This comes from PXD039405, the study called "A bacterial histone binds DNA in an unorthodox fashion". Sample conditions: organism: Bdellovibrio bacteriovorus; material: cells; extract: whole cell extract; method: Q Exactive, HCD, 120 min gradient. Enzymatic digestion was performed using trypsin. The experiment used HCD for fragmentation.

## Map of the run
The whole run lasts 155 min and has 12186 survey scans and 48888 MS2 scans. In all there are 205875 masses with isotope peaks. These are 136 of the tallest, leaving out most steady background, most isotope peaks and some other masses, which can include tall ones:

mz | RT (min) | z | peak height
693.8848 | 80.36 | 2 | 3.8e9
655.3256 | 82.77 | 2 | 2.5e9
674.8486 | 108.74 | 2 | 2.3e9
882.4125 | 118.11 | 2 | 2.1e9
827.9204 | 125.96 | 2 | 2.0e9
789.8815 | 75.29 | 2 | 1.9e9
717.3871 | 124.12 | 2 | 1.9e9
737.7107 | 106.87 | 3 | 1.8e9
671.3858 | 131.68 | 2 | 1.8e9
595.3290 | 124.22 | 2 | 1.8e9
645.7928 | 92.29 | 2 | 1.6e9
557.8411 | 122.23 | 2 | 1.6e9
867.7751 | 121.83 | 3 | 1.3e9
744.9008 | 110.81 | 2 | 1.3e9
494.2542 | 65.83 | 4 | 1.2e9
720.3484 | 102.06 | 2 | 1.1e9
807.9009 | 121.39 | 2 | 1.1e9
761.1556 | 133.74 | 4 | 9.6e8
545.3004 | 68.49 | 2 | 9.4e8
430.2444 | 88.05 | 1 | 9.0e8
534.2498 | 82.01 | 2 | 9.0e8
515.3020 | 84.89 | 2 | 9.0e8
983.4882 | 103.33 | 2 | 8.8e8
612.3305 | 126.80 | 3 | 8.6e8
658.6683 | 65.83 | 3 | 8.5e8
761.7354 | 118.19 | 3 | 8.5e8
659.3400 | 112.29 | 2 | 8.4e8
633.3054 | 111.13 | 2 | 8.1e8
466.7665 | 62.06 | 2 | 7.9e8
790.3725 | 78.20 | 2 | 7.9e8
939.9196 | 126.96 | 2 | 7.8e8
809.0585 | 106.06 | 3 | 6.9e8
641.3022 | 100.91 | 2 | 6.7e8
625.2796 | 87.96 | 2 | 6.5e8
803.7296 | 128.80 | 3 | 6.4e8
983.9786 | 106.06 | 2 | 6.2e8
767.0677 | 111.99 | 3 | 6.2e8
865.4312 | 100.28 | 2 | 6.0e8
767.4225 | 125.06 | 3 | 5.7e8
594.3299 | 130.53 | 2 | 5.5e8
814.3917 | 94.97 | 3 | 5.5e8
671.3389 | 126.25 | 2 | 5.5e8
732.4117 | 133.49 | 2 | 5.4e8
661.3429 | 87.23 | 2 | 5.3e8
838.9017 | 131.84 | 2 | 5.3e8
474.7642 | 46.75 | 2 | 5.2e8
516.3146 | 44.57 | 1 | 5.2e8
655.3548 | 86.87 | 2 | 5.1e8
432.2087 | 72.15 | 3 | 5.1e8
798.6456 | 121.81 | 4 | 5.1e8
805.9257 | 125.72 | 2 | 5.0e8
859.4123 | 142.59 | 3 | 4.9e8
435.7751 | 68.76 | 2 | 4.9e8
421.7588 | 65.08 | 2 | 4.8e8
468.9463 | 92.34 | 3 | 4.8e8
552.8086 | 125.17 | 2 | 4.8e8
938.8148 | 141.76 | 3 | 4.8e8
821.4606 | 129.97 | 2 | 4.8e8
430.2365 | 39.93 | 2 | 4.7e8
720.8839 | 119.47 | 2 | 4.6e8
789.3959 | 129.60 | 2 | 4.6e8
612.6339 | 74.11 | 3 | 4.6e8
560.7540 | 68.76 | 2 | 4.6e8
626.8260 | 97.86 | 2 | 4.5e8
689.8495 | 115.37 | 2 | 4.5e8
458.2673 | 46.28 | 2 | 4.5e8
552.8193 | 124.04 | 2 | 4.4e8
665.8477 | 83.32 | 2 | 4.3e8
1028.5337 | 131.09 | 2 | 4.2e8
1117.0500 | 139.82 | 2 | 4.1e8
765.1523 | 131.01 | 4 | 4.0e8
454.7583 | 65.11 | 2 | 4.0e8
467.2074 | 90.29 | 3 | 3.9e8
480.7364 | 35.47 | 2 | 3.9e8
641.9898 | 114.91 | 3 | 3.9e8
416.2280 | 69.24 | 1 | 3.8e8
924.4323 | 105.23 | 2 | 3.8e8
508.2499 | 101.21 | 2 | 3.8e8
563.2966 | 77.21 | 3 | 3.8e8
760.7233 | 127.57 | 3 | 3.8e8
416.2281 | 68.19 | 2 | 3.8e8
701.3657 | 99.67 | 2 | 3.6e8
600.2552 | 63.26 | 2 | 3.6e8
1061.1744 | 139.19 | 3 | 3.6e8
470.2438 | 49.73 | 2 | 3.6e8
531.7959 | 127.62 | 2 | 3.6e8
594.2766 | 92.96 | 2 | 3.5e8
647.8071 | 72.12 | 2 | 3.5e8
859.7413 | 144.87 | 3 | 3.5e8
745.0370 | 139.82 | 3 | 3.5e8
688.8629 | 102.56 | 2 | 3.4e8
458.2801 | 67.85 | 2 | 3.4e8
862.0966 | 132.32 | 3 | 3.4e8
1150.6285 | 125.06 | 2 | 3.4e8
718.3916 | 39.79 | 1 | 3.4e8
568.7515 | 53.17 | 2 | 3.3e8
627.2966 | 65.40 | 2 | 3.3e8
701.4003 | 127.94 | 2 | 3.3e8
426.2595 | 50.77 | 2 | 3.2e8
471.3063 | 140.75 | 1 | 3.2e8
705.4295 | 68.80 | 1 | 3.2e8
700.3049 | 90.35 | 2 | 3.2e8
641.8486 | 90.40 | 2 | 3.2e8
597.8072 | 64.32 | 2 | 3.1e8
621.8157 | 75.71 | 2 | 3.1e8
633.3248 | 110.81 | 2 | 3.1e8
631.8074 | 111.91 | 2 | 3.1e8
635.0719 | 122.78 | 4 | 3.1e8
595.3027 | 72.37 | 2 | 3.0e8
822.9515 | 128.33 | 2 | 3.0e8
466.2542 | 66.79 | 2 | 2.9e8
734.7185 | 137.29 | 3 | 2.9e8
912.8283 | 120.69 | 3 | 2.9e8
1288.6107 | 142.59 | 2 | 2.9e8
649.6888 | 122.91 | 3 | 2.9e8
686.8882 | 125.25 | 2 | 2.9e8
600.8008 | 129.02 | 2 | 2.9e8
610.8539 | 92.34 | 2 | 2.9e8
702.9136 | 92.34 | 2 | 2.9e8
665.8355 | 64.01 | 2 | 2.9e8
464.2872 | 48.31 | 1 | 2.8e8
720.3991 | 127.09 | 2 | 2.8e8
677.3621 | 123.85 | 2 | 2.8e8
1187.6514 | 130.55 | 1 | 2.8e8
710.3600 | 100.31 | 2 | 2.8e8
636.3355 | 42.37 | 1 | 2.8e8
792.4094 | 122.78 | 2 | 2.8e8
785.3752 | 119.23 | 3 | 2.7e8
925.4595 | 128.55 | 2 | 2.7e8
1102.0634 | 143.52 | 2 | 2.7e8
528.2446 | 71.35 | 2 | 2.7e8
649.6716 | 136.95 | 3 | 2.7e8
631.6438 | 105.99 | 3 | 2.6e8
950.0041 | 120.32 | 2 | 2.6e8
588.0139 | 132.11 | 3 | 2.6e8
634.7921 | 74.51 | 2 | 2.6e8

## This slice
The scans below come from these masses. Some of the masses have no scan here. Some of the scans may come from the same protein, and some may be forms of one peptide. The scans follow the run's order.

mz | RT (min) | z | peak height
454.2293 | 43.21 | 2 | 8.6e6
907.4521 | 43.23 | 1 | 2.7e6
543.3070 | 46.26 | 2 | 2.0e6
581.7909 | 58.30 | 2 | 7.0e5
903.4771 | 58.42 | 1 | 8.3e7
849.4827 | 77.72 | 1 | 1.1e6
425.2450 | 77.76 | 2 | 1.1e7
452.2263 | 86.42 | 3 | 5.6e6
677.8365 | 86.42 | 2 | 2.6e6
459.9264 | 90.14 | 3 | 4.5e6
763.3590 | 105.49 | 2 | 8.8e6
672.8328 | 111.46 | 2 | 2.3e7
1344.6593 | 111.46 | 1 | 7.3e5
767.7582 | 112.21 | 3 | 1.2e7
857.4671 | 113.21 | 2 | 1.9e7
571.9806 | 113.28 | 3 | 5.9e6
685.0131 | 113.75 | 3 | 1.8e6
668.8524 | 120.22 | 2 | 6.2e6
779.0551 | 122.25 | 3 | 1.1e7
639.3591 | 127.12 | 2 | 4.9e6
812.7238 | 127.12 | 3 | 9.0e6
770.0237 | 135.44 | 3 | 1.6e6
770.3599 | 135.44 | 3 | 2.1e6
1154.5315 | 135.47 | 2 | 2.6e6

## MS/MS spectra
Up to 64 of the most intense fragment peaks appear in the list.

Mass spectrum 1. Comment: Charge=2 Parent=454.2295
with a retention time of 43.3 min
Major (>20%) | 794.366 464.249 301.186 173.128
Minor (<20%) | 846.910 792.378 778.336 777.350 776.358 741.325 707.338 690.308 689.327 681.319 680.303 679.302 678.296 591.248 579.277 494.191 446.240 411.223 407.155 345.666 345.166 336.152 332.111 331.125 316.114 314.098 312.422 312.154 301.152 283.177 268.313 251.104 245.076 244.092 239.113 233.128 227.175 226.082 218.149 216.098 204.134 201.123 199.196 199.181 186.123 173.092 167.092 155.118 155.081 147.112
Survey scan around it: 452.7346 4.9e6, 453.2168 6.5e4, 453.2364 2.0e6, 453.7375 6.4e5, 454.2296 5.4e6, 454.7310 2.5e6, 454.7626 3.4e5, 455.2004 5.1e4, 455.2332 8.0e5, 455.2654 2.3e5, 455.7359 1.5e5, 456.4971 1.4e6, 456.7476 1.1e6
Identified fragments: 147.112 is y1 +K, 204.134 is y2 +G, 301.186 is y3 +P, 464.249 is y4 +Y, 579.277 is y5 +D, 707.338 is y6 +Q, 794.366 is y7 +S, 201.123 is b2 +LS, 186.123 is y2-H2O, 283.177 is y3-H2O, 446.240 is y4-H2O, 689.327 is y6-H2O, 690.308 is y6-NH3, 345.166 is y6-H2O²⁺, 776.358 is y7-H2O, 312.154 is b3-NH3, 173.128 is a2, 155.081 is internal-PG, 216.098 is internal-SQ, 244.092 is internal-QD, 331.125 is internal-SQD, 407.155 is internal-QDY, 494.191 is internal-SQDY
Top hit: LSQDYPGK (confidence 99%)
From: uroporphyrinogen decarboxylase (hemE, Q6MHT6)

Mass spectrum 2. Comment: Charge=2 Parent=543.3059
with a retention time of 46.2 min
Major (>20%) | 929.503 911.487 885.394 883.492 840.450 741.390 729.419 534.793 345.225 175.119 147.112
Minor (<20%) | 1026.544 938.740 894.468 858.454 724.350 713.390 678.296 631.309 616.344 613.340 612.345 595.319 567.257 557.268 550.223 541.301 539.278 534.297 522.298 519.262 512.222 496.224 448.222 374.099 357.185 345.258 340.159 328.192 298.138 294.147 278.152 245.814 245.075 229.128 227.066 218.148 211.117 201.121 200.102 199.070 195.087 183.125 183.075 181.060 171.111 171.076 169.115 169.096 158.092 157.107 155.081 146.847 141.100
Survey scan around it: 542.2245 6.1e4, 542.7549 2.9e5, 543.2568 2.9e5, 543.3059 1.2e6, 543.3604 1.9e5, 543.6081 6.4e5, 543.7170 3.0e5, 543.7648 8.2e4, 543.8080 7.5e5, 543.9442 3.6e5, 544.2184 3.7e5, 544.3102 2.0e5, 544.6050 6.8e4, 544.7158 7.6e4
Identified fragments: 175.119 is y1 +R, 345.225 is y3 +VA, 616.344 is y6 +AAE, 729.419 is y7 +L, 858.454 is y8 +E, 929.503 is y9 +A, 357.185 is b3 +RAE, 541.301 is b5 +LA, 612.345 is b6 +A, 741.390 is b7 +E, 840.450 is b8 +V, 911.487 is b9 +A, 157.107 is y1-H2O, 158.092 is y1-NH3, 229.128 is y2-NH3, 328.192 is y3-NH3, 211.117 is b2-NH3, 340.159 is b3-NH3, 595.319 is b6-NH3, 724.350 is b7-NH3, 894.468 is b9-NH3, 713.390 is a7, 883.492 is a9, 534.297 is prec-H2O²⁺, 534.793 is prec-NH3²⁺, 171.111 is internal-VA
Top hit: RAELAAEVAR (confidence 99%)
From: uroporphyrinogen decarboxylase (hemE, Q6MHT6)

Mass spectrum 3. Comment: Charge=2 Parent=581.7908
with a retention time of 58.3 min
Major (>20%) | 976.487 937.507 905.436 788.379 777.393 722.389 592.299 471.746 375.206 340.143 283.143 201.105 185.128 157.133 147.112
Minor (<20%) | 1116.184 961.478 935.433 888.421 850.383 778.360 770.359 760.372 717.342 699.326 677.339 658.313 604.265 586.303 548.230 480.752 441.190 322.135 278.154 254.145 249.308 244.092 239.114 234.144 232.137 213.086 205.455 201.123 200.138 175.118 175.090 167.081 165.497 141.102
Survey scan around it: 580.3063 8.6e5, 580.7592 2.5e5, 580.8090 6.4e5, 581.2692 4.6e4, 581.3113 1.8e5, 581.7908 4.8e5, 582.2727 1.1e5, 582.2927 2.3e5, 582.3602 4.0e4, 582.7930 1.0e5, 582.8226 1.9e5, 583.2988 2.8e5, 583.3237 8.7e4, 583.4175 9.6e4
Identified fragments: 147.112 is y1 +K, 278.154 is y2 +M, 375.206 is y3 +P, 722.389 is y6 +YLA, 480.752 is y8²⁺ +HT, 340.143 is b3 +AMH, 441.190 is b4 +T, 717.342 is b6 +YL, 788.379 is b7 +A, 471.746 is y8-H2O²⁺, 322.135 is b3-H2O, 699.326 is b6-H2O, 770.359 is b7-H2O, 175.090 is a2
Top hit: AMHTYLAPMK (confidence 99%)
From: uroporphyrinogen decarboxylase (hemE, Q6MHT6)

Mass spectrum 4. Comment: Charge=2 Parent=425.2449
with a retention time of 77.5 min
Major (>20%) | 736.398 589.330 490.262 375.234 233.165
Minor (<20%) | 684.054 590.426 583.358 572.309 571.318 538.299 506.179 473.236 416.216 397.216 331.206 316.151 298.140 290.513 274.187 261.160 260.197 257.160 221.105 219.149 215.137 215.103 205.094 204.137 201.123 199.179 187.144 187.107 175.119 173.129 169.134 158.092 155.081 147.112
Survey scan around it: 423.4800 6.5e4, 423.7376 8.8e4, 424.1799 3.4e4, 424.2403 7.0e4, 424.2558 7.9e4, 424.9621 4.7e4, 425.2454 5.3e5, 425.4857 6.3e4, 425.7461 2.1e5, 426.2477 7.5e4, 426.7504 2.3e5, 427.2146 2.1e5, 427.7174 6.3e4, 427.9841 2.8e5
Identified fragments: 175.119 is y1 +R, 274.187 is y2 +V, 375.234 is y3 +T, 490.262 is y4 +D, 589.330 is y5 +V, 736.398 is y6 +F, 261.160 is b2 +LF, 158.092 is y1-NH3, 257.160 is y2-NH3, 473.236 is y4-NH3, 571.318 is y5-H2O, 572.309 is y5-NH3, 233.165 is a2, 173.129 is internal-TV-CO, 187.107 is internal-VD-CO, 201.123 is internal-TV, 215.103 is internal-VD, 298.140 is internal-VDT-H2O, 316.151 is internal-VDT
Top hit: LFVDTVR (confidence 99%)
From: uroporphyrinogen decarboxylase (hemE, Q6MHT6)

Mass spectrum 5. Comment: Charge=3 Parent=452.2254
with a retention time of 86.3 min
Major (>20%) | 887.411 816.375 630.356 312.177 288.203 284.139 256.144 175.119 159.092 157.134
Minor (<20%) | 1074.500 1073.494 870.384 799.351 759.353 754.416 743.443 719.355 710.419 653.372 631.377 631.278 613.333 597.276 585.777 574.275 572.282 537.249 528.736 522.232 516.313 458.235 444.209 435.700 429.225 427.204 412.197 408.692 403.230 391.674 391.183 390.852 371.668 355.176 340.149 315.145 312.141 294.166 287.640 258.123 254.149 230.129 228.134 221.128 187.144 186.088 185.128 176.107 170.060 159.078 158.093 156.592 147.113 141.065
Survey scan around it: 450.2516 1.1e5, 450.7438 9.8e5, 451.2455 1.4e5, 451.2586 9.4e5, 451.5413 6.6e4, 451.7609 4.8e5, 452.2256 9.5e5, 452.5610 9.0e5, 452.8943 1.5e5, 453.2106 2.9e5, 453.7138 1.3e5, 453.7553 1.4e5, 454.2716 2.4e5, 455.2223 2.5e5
Identified fragments: 175.119 is y1 +R, 312.177 is y2 +H, 156.592 is y2²⁺, 427.204 is y3 +D, 574.275 is y4 +F, 287.640 is y4²⁺, 759.353 is y6 +QG, 816.375 is y7 +G, 408.692 is y7²⁺, 887.411 is y8 +A, 444.209 is y8²⁺, 1073.494 is y9 +W, 537.249 is y9²⁺, 585.777 is y10²⁺ +P, 390.852 is y10³⁺, 185.128 is b2 +AL, 158.093 is y1-NH3, 294.166 is y2-H2O, 371.668 is y6-NH3²⁺, 799.351 is y7-NH3, 870.384 is y8-NH3, 435.700 is y8-NH3²⁺, 528.736 is y9-NH3²⁺, 157.134 is a2, 186.088 is internal-GQ, 230.129 is internal-WA-CO, 256.144 is internal-PW-CO, 258.123 is internal-WA, 284.139 is internal-PW, 315.145 is internal-WAG, 355.176 is internal-PWA, 412.197 is internal-PWAG, 597.276 is internal-PWAGQG, 159.092 is Imm-W, 1074.500 is y9 M+1
Top hit: ALPWAGQGFDHR (confidence 99%)
From: uroporphyrinogen decarboxylase (hemE, Q6MHT6)

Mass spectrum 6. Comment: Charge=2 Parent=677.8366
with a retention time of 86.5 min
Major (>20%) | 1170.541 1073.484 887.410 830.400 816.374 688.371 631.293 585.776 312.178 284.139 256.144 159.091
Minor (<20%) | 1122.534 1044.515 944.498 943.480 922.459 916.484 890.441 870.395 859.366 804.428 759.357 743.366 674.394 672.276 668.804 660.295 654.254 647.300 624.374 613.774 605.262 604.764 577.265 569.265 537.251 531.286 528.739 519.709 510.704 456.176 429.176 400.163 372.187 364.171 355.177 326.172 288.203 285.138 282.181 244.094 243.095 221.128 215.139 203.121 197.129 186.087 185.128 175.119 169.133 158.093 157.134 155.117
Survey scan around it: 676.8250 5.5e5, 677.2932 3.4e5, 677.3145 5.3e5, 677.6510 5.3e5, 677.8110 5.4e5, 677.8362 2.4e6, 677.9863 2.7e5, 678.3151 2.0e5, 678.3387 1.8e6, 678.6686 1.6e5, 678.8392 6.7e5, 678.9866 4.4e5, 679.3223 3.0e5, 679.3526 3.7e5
The same neutral mass as scan 5, at another charge and at about the same time. Recurring here: that scan's y1, y2, y6, y7, y8, y9, y9²⁺ and y10²⁺.
Identified fragments: 175.119 is y1 +R, 312.178 is y2 +H, 631.293 is y5 +GFD, 759.357 is y6 +Q, 816.374 is y7 +G, 887.410 is y8 +A, 1073.484 is y9 +W, 537.251 is y9²⁺, 1170.541 is y10 +P, 585.776 is y10²⁺, 185.128 is b2 +AL, 282.181 is b3 +P, 158.093 is y1-NH3, 528.739 is y9-NH3²⁺, 577.265 is y10-NH3²⁺, 157.134 is a2, 186.087 is internal-GQ, 256.144 is internal-PW-CO, 284.139 is internal-PW, 355.177 is internal-PWA, 400.163 is internal-FDH, 159.091 is Imm-W
Top hit: ALPWAGQGFDHR (confidence 99%)
From: uroporphyrinogen decarboxylase (hemE, Q6MHT6)

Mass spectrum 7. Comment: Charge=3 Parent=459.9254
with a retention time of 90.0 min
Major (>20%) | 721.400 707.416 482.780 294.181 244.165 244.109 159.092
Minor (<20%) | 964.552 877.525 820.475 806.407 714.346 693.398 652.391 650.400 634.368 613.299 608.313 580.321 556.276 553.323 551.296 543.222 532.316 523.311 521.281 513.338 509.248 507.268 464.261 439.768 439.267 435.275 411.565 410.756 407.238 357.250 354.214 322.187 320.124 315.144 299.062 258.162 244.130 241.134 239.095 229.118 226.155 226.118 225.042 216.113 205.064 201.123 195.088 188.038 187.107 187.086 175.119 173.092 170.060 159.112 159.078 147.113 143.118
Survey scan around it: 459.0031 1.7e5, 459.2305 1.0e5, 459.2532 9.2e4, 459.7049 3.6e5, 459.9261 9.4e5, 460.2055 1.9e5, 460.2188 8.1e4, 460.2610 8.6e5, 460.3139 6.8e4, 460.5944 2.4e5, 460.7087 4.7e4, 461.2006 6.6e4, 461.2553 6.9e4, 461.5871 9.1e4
Identified fragments: 147.113 is y1 +K, 244.165 is y2 +P, 357.250 is y3 +L, 513.338 is y5 +GV, 650.400 is y6 +H, 707.416 is y7 +G, 354.214 is y7²⁺, 410.756 is y8²⁺ +L, 877.525 is y9 +G, 439.267 is y9²⁺, 964.552 is y10 +S, 482.780 is y10²⁺, 532.316 is y11²⁺ +V, 315.144 is b3 +AGW, 226.155 is y2-H2O, 523.311 is y11-H2O²⁺, 159.112 is internal-VS-CO, 187.107 is internal-VS, 195.088 is internal-GH, 216.113 is internal-GW-CO, 226.118 is internal-VSG-H2O, 244.109 is internal-GW, 244.130 is internal-VSG, 407.238 is internal-HGVL, 159.092 is Imm-W, 439.768 is y9²⁺ M+1
Top hit: AGWVSGLGHGVLPK (confidence 99%)
From: uroporphyrinogen decarboxylase (hemE, Q6MHT6)

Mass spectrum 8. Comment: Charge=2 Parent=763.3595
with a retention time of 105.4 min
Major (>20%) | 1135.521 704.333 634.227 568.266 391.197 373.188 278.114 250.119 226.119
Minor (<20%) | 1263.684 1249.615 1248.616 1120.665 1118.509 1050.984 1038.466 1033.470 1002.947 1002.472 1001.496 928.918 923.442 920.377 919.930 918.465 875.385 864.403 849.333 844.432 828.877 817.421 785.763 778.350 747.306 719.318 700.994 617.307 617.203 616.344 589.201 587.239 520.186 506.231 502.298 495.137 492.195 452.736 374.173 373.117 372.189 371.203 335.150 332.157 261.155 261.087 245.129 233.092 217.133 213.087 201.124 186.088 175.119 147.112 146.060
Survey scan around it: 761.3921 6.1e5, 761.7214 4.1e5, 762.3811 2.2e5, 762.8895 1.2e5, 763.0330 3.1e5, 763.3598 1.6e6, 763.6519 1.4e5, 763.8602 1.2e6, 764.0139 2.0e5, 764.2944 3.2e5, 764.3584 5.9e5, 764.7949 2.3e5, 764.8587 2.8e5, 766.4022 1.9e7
Identified fragments: 147.112 is y1 +K, 261.155 is y2 +N, 502.298 is y4 +IQ, 616.344 is y5 +N, 923.442 is y7 +C[Carbamidomethyl]F, 1038.466 is y8 +D, 1135.521 is y9 +P, 568.266 is y9²⁺, 1248.616 is y10 +L, 278.114 is b2 +NY, 391.197 is b3 +L, 371.203 is y3-H2O, 372.189 is y3-NH3, 261.087 is b2-NH3, 373.188 is b3-H2O, 374.173 is b3-NH3, 250.119 is a2, 213.087 is internal-PD, 373.117 is internal-PDC[Carbamidomethyl], 520.186 is internal-PDC[Carbamidomethyl]F, 634.227 is internal-PDC[Carbamidomethyl]FN
Top hit: NYLPDC[Carbamidomethyl]FNIQNK (confidence 99%)
From: uroporphyrinogen decarboxylase (hemE, Q6MHT6)

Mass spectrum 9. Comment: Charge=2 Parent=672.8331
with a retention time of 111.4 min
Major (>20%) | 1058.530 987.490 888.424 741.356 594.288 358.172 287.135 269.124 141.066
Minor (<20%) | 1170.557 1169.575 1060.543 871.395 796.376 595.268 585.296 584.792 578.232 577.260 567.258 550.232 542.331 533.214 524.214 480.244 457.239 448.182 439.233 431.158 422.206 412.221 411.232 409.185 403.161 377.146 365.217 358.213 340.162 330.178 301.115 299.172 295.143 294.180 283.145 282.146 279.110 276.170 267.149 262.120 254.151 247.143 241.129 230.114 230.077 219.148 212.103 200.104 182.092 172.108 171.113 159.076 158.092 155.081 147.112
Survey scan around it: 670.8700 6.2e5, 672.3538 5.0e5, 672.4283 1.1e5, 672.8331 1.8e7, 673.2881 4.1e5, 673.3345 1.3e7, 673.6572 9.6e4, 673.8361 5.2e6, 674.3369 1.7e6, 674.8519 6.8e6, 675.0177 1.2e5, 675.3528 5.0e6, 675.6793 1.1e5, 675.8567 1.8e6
Identified fragments: 147.112 is y1 +K, 294.180 is y2 +F, 365.217 is y3 +A, 480.244 is y4 +D, 594.288 is y5 +N, 741.356 is y6 +F, 888.424 is y7 +F, 987.490 is y8 +V, 1058.530 is y9 +A, 159.076 is b2 +GT, 287.135 is b3 +Q, 358.172 is b4 +A, 457.239 is b5 +V, 276.170 is y2-H2O, 577.260 is y5-NH3, 871.395 is y7-NH3, 584.792 is y10-H2O²⁺, 141.066 is b2-H2O, 269.124 is b3-H2O, 340.162 is b4-H2O, 439.233 is b5-H2O, 330.178 is a4, 171.113 is internal-AV, 172.108 is internal-QA-CO, 200.104 is internal-QA, 212.103 is internal-TQ-H2O, 219.148 is internal-VF-CO, 230.077 is internal-ND, 230.114 is internal-TQ, 247.143 is internal-VF, 262.120 is internal-FN, 267.149 is internal-FF-CO, 295.143 is internal-FF, 299.172 is internal-QAV, 301.115 is internal-NDA, 377.146 is internal-FND, 409.185 is internal-FFN, 448.182 is internal-FNDA, 524.214 is internal-FFND
Top hit: GTQAVFFNDAFK (confidence 99%)
From: uroporphyrinogen decarboxylase (hemE, Q6MHT6)

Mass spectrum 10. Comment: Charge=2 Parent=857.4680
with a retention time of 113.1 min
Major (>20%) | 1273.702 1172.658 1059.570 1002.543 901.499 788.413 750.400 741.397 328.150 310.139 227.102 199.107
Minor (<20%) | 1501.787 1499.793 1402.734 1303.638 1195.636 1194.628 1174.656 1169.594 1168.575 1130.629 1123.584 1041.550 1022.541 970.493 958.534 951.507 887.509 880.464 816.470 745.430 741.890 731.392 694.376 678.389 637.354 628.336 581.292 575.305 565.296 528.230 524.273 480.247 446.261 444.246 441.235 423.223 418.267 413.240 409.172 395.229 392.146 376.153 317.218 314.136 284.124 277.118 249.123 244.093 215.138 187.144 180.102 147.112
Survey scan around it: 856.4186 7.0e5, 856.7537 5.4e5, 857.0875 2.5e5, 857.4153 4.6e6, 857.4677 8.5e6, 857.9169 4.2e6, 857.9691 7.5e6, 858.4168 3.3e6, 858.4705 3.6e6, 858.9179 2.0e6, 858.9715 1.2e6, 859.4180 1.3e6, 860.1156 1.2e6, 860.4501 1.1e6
Identified fragments: 147.112 is y1 +K, 317.218 is y3 +AV, 446.261 is y4 +E, 575.305 is y5 +E, 731.392 is y7 +GV, 788.413 is y8 +G, 901.499 is y9 +L, 1002.543 is y10 +T, 1059.570 is y11 +G, 1172.658 is y12 +I, 1273.702 is y13 +T, 637.354 is y13²⁺, 1402.734 is y14 +E, 1499.793 is y15 +P, 750.400 is y15²⁺, 215.138 is b2 +LT, 441.235 is b4 +PE, 1041.550 is y11-H2O, 741.397 is y15-H2O²⁺, 741.890 is y15-NH3²⁺, 423.223 is b4-H2O, 524.273 is b5-H2O, 694.376 is b7-H2O, 1022.541 is b11-H2O, 187.144 is a2, 413.240 is a4, 199.107 is internal-TP, 227.102 is internal-PE, 310.139 is internal-TPE-H2O, 328.150 is internal-TPE
Top hit: LTPETIGTLGGVEEAVK (confidence 99%)
From: uroporphyrinogen decarboxylase (hemE, Q6MHT6)
Another precursor seems to contribute: FEDQATAAAMLM[Oxidation]TGIK (2+), giving 277.118 is b2, 392.146 is b3, 418.267 is y4, 678.389 is y6, 880.464 is y8, 1123.584 is y11, 1194.628 is y12

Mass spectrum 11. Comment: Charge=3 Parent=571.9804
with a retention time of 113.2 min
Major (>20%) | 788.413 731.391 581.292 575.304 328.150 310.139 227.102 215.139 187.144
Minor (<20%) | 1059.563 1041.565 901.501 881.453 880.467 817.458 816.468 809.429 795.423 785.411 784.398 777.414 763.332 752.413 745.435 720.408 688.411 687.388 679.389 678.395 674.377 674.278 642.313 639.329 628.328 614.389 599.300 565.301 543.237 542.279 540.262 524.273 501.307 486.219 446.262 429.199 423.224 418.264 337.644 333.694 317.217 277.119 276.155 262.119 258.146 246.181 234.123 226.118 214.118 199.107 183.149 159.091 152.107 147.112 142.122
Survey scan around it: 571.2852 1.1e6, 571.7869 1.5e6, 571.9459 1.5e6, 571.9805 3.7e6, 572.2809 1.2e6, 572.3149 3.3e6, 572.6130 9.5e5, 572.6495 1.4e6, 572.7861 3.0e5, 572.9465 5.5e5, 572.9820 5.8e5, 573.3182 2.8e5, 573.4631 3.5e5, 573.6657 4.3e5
The same neutral mass as scan 10, in a different charge state and at about the same time. The peaks in common include scan 10's y1, y3, y4, y5, y7, y8, y9 and y11.
Identified fragments: 147.112 is y1 +K, 246.181 is y2 +V, 317.217 is y3 +A, 446.262 is y4 +E, 575.304 is y5 +E, 674.377 is y6 +V, 731.391 is y7 +G, 788.413 is y8 +G, 901.501 is y9 +L, 1059.563 is y11 +GT, 215.139 is b2 +LT, 542.279 is b5 +PET, 1041.565 is y11-H2O, 423.224 is b4-H2O, 524.273 is b5-H2O, 795.423 is b8-H2O, 187.144 is a2, 199.107 is internal-TP, 214.118 is internal-GGV, 227.102 is internal-PE, 310.139 is internal-TPE-H2O, 328.150 is internal-TPE, 429.199 is internal-TPET, 599.300 is internal-PETIGT
Top hit: LTPETIGTLGGVEEAVK (confidence 99%)
From: uroporphyrinogen decarboxylase (hemE, Q6MHT6)
Another precursor seems to contribute: FEDQATAAAMLM[Oxidation]TGIK (3+), giving 277.119 is b2, 418.264 is y4, 565.301 is y5, 809.429 is y7, 880.467 is y8

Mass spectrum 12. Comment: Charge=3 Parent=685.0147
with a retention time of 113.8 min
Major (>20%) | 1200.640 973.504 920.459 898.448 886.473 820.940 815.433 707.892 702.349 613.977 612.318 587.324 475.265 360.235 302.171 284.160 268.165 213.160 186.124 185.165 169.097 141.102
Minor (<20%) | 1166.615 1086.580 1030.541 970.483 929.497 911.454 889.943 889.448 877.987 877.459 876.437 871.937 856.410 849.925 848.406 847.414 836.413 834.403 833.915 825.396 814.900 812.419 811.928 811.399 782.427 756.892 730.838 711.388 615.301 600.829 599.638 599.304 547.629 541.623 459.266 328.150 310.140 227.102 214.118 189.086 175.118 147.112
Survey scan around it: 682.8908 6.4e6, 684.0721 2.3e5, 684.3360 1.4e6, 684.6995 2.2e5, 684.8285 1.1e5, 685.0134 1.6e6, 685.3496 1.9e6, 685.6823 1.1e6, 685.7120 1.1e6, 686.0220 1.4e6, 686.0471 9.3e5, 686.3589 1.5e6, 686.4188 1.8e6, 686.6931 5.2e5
Identified fragments: nothing assigned
Top hit: no peptide assigned

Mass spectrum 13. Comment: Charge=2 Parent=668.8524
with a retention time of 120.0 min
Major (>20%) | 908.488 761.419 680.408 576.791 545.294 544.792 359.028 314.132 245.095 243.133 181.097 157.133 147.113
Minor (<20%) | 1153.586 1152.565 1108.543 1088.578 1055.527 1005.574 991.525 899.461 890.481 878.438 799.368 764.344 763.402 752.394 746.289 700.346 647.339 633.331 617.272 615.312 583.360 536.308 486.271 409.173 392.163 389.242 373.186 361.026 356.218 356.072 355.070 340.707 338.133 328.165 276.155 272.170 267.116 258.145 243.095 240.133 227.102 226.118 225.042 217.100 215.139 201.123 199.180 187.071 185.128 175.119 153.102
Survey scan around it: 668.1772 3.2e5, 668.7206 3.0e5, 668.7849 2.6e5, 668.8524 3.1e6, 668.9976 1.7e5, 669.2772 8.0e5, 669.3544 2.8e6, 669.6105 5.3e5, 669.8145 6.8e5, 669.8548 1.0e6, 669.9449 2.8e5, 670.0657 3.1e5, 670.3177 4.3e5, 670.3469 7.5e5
Identified fragments: 147.113 is y1 +K, 276.155 is y2 +E, 389.242 is y3 +L, 536.308 is y4 +F, 761.419 is y6 +PQ, 908.488 is y7 +F, 1055.527 is y8 +M[Oxidation], 1152.565 is y9 +P, 576.791 is y9²⁺, 185.128 is b2 +LA, 258.145 is y2-H2O, 647.339 is y5-NH3, 890.481 is y7-H2O, 991.525 is y8-CH4SO, 1088.578 is y9-CH4SO, 544.792 is y9-CH4SO²⁺, 157.133 is a2, 373.186 is internal-FPQ, 392.163 is internal-PM[Oxidation]F, 486.271 is internal-PQFL, 615.312 is internal-PQFLE, 617.272 is internal-PM[Oxidation]FPQ, 764.344 is internal-PM[Oxidation]FPQF, 545.294 is y9-CH4SO²⁺ M+1
Top hit: LAPM[Oxidation]FPQFLEK (confidence 99%)
From: uroporphyrinogen decarboxylase (hemE, Q6MHT6)

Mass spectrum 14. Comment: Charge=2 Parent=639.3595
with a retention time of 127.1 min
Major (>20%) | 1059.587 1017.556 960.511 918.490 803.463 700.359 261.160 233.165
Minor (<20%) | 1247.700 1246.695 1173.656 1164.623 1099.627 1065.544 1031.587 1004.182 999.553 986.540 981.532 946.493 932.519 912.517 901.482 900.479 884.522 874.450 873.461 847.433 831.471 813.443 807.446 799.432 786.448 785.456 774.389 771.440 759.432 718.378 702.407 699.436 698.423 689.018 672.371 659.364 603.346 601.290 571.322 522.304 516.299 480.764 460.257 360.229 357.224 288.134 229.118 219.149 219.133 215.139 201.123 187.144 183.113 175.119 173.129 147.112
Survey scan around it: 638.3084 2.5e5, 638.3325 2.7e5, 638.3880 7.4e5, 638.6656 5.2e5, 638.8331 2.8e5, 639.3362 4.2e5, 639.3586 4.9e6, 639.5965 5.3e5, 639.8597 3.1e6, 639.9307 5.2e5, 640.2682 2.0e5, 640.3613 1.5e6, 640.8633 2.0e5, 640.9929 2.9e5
Relative to scan 4, this peptide measures about 428.23 Da heavier. The peaks in common include scan 4's b2. Moved by the same mass: that scan's y1 to 603.346 (y5 here), y2 to 702.407 (y6 here), y3 to 803.463 (y7 here), y4 to 918.490 (y8 here), y5 to 1017.556 (y9 here).
Identified fragments: 219.133 is y2 +LS, 603.346 is y5 +REV, 702.407 is y6 +V, 803.463 is y7 +T, 918.490 is y8 +D, 1017.556 is y9 +V, 1164.623 is y10 +F, 261.160 is b2 +LF, 360.229 is b3 +V, 831.471 is b7, 960.511 is b8 +E, 480.764 is b8²⁺, 1059.587 is b9 +V, 201.123 is y2-H2O, 785.456 is y7-H2O, 900.479 is y8-H2O, 999.553 is y9-H2O, 233.165 is a2, 932.519 is a8, 1031.587 is a9, 229.118 is internal-EV, 357.224 is internal-TVR, 901.482 is y8-H2O M+1
Top hit: LFVDTVREVLS (confidence 99%)
From: uroporphyrinogen decarboxylase (hemE, Q6MHT6)

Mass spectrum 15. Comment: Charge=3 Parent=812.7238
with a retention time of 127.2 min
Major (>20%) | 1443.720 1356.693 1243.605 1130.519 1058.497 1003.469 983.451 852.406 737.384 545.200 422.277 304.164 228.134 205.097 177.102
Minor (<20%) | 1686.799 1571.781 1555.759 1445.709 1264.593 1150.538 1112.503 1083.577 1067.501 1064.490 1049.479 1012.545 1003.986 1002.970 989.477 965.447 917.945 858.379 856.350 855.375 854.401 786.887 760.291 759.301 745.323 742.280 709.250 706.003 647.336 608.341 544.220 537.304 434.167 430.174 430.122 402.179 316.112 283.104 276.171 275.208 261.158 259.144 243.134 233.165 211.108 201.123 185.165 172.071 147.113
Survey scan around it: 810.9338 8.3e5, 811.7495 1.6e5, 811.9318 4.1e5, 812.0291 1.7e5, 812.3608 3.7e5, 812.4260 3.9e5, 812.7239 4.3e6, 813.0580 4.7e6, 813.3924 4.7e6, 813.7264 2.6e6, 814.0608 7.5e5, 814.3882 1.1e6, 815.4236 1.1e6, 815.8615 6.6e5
Identified fragments: 147.113 is y1 +K, 275.208 is y2 +K, 422.277 is y3 +F, 537.304 is y4 +D, 608.341 is y5 +A, 737.384 is y6 +E, 852.406 is y7 +D, 983.451 is y8 +M, 1130.519 is y9 +F, 1243.605 is y10 +L, 1356.693 is y11 +L, 1443.720 is y12 +S, 1571.781 is y13 +Q, 1686.799 is y14 +D, 1002.970 is y17²⁺ +GNF, 205.097 is b2 +GF, 304.164 is b3 +V, 965.447 is y8-H2O, 1112.503 is y9-H2O, 1058.497 is y18-NH3²⁺, 177.102 is a2, 276.171 is a3, 172.071 is internal-GN, 201.123 is internal-SL, 228.134 is internal-VQ, 233.165 is internal-LF-CO, 261.158 is internal-LF, 316.112 is internal-DEA, 434.167 is internal-GNFD, 1003.469 is y17²⁺ M+1
Top hit: GFVQGNFDQSLLFMDEADFKK (confidence 99%)
From: uroporphyrinogen decarboxylase (hemE, Q6MHT6)

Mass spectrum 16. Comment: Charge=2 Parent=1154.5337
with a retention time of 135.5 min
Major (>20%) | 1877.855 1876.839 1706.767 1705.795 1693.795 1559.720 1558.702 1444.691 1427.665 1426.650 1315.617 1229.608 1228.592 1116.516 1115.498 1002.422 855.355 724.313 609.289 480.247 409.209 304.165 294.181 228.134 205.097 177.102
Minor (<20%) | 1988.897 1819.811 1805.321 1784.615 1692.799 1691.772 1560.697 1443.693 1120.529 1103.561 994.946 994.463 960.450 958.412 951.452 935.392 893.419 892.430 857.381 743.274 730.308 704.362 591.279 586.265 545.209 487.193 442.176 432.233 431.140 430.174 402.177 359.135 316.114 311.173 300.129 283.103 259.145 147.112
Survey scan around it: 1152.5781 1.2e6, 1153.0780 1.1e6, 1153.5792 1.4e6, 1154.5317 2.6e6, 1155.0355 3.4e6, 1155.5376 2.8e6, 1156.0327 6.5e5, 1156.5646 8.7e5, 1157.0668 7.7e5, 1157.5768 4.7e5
Compared with scan 15, this peptide measures about 128.10 Da lighter. Recurring here: that scan's b2, b3 and y1. Shifted by that mass: that scan's y3 to 294.181 (y2 here), y4 to 409.209 (y3 here), y5 to 480.247 (y4 here), y6 to 609.289 (y5 here), y7 to 724.313 (y6 here).
Identified fragments: 147.112 is y1 +K, 294.181 is y2 +F, 409.209 is y3 +D, 480.247 is y4 +A, 609.289 is y5 +E, 724.313 is y6 +D, 855.355 is y7 +M, 1002.422 is y8 +F, 1115.498 is y9 +L, 1228.592 is y10 +L, 1315.617 is y11 +S, 1443.693 is y12 +Q, 1558.702 is y13 +D, 1705.795 is y14 +F, 1819.811 is y15 +N, 1876.839 is y16 +G, 205.097 is b2 +GF, 304.165 is b3 +V, 591.279 is y5-H2O, 1426.650 is y12-NH3, 586.265 is b6-NH3, 177.102 is a2, 228.134 is internal-VQ, 300.129 is internal-QGN, 316.114 is internal-DEA, 431.140 is internal-DEAD, 1427.665 is y12-NH3 M+1, 1877.855 is y16 M+1
Top hit: GFVQGNFDQSLLFMDEADFK (confidence 99%)
From: uroporphyrinogen decarboxylase (hemE, Q6MHT6)

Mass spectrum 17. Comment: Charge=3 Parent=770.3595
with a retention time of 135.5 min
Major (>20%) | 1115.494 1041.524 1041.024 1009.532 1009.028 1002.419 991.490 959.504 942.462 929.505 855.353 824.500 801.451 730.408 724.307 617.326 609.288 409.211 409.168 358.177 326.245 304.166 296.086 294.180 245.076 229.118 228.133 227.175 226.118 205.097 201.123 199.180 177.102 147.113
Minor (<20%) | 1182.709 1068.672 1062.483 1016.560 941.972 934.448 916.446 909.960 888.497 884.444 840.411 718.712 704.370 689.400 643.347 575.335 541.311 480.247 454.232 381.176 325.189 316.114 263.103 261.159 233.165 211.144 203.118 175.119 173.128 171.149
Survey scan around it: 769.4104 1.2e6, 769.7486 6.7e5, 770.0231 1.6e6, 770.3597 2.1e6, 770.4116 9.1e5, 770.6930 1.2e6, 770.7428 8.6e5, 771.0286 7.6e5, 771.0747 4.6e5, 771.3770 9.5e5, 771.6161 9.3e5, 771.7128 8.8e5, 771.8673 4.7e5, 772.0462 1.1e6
Identified fragments: 147.113 is y1 +K, 294.180 is y2 +F, 409.211 is y3 +D, 480.247 is y4 +A, 609.288 is y5 +E, 724.307 is y6 +D, 855.353 is y7 +M, 1002.419 is y8 +F, 1115.494 is y9 +L, 205.097 is b2 +GF, 304.166 is b3 +V, 1062.483 is b10-H2O, 177.102 is a2, 316.114 is internal-DEA
Top hit: GFVQGNFDQSLLFMDEADFK with an M+1 precursor (confidence 98%)
From: uroporphyrinogen decarboxylase (hemE, Q6MHT6)

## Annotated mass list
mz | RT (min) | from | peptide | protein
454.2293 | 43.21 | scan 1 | LSQDYPGK | hemE
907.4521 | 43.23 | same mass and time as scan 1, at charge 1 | LSQDYPGK | hemE
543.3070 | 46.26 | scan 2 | RAELAAEVAR | hemE
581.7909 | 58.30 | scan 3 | AMHTYLAPMK | hemE
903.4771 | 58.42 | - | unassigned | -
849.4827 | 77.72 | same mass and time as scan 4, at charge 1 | LFVDTVR | hemE
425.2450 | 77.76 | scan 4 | LFVDTVR | hemE
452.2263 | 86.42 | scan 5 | ALPWAGQGFDHR | hemE
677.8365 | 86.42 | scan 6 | ALPWAGQGFDHR | hemE
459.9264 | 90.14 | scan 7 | AGWVSGLGHGVLPK | hemE
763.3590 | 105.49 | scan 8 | NYLPDC[Carbamidomethyl]FNIQNK | hemE
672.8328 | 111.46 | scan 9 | GTQAVFFNDAFK | hemE
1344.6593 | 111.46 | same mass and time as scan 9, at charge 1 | GTQAVFFNDAFK | hemE
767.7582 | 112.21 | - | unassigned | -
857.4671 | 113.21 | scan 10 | LTPETIGTLGGVEEAVK | hemE
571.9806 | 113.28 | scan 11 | LTPETIGTLGGVEEAVK | hemE
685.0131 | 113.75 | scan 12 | unassigned | -
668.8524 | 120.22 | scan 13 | LAPM[Oxidation]FPQFLEK | hemE
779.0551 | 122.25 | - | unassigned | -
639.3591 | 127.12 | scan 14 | LFVDTVREVLS | hemE
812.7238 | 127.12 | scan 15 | GFVQGNFDQSLLFMDEADFKK | hemE
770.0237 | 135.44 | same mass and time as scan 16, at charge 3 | GFVQGNFDQSLLFMDEADFK | hemE
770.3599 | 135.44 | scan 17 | GFVQGNFDQSLLFMDEADFK with an M+1 precursor | hemE
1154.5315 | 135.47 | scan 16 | GFVQGNFDQSLLFMDEADFK | hemE

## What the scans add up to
- Scans 1, 2, 3, 4, 5, 6, 7, 8, 9, 10, 11, 13, 14, 15, 16 and 17: 13 peptides of uroporphyrinogen decarboxylase (hemE, Q6MHT6). These scans cover residues 47-56, 97-113, 164-174, 220-227, 234-300, 308-321 and 329-339 of its 339 residues.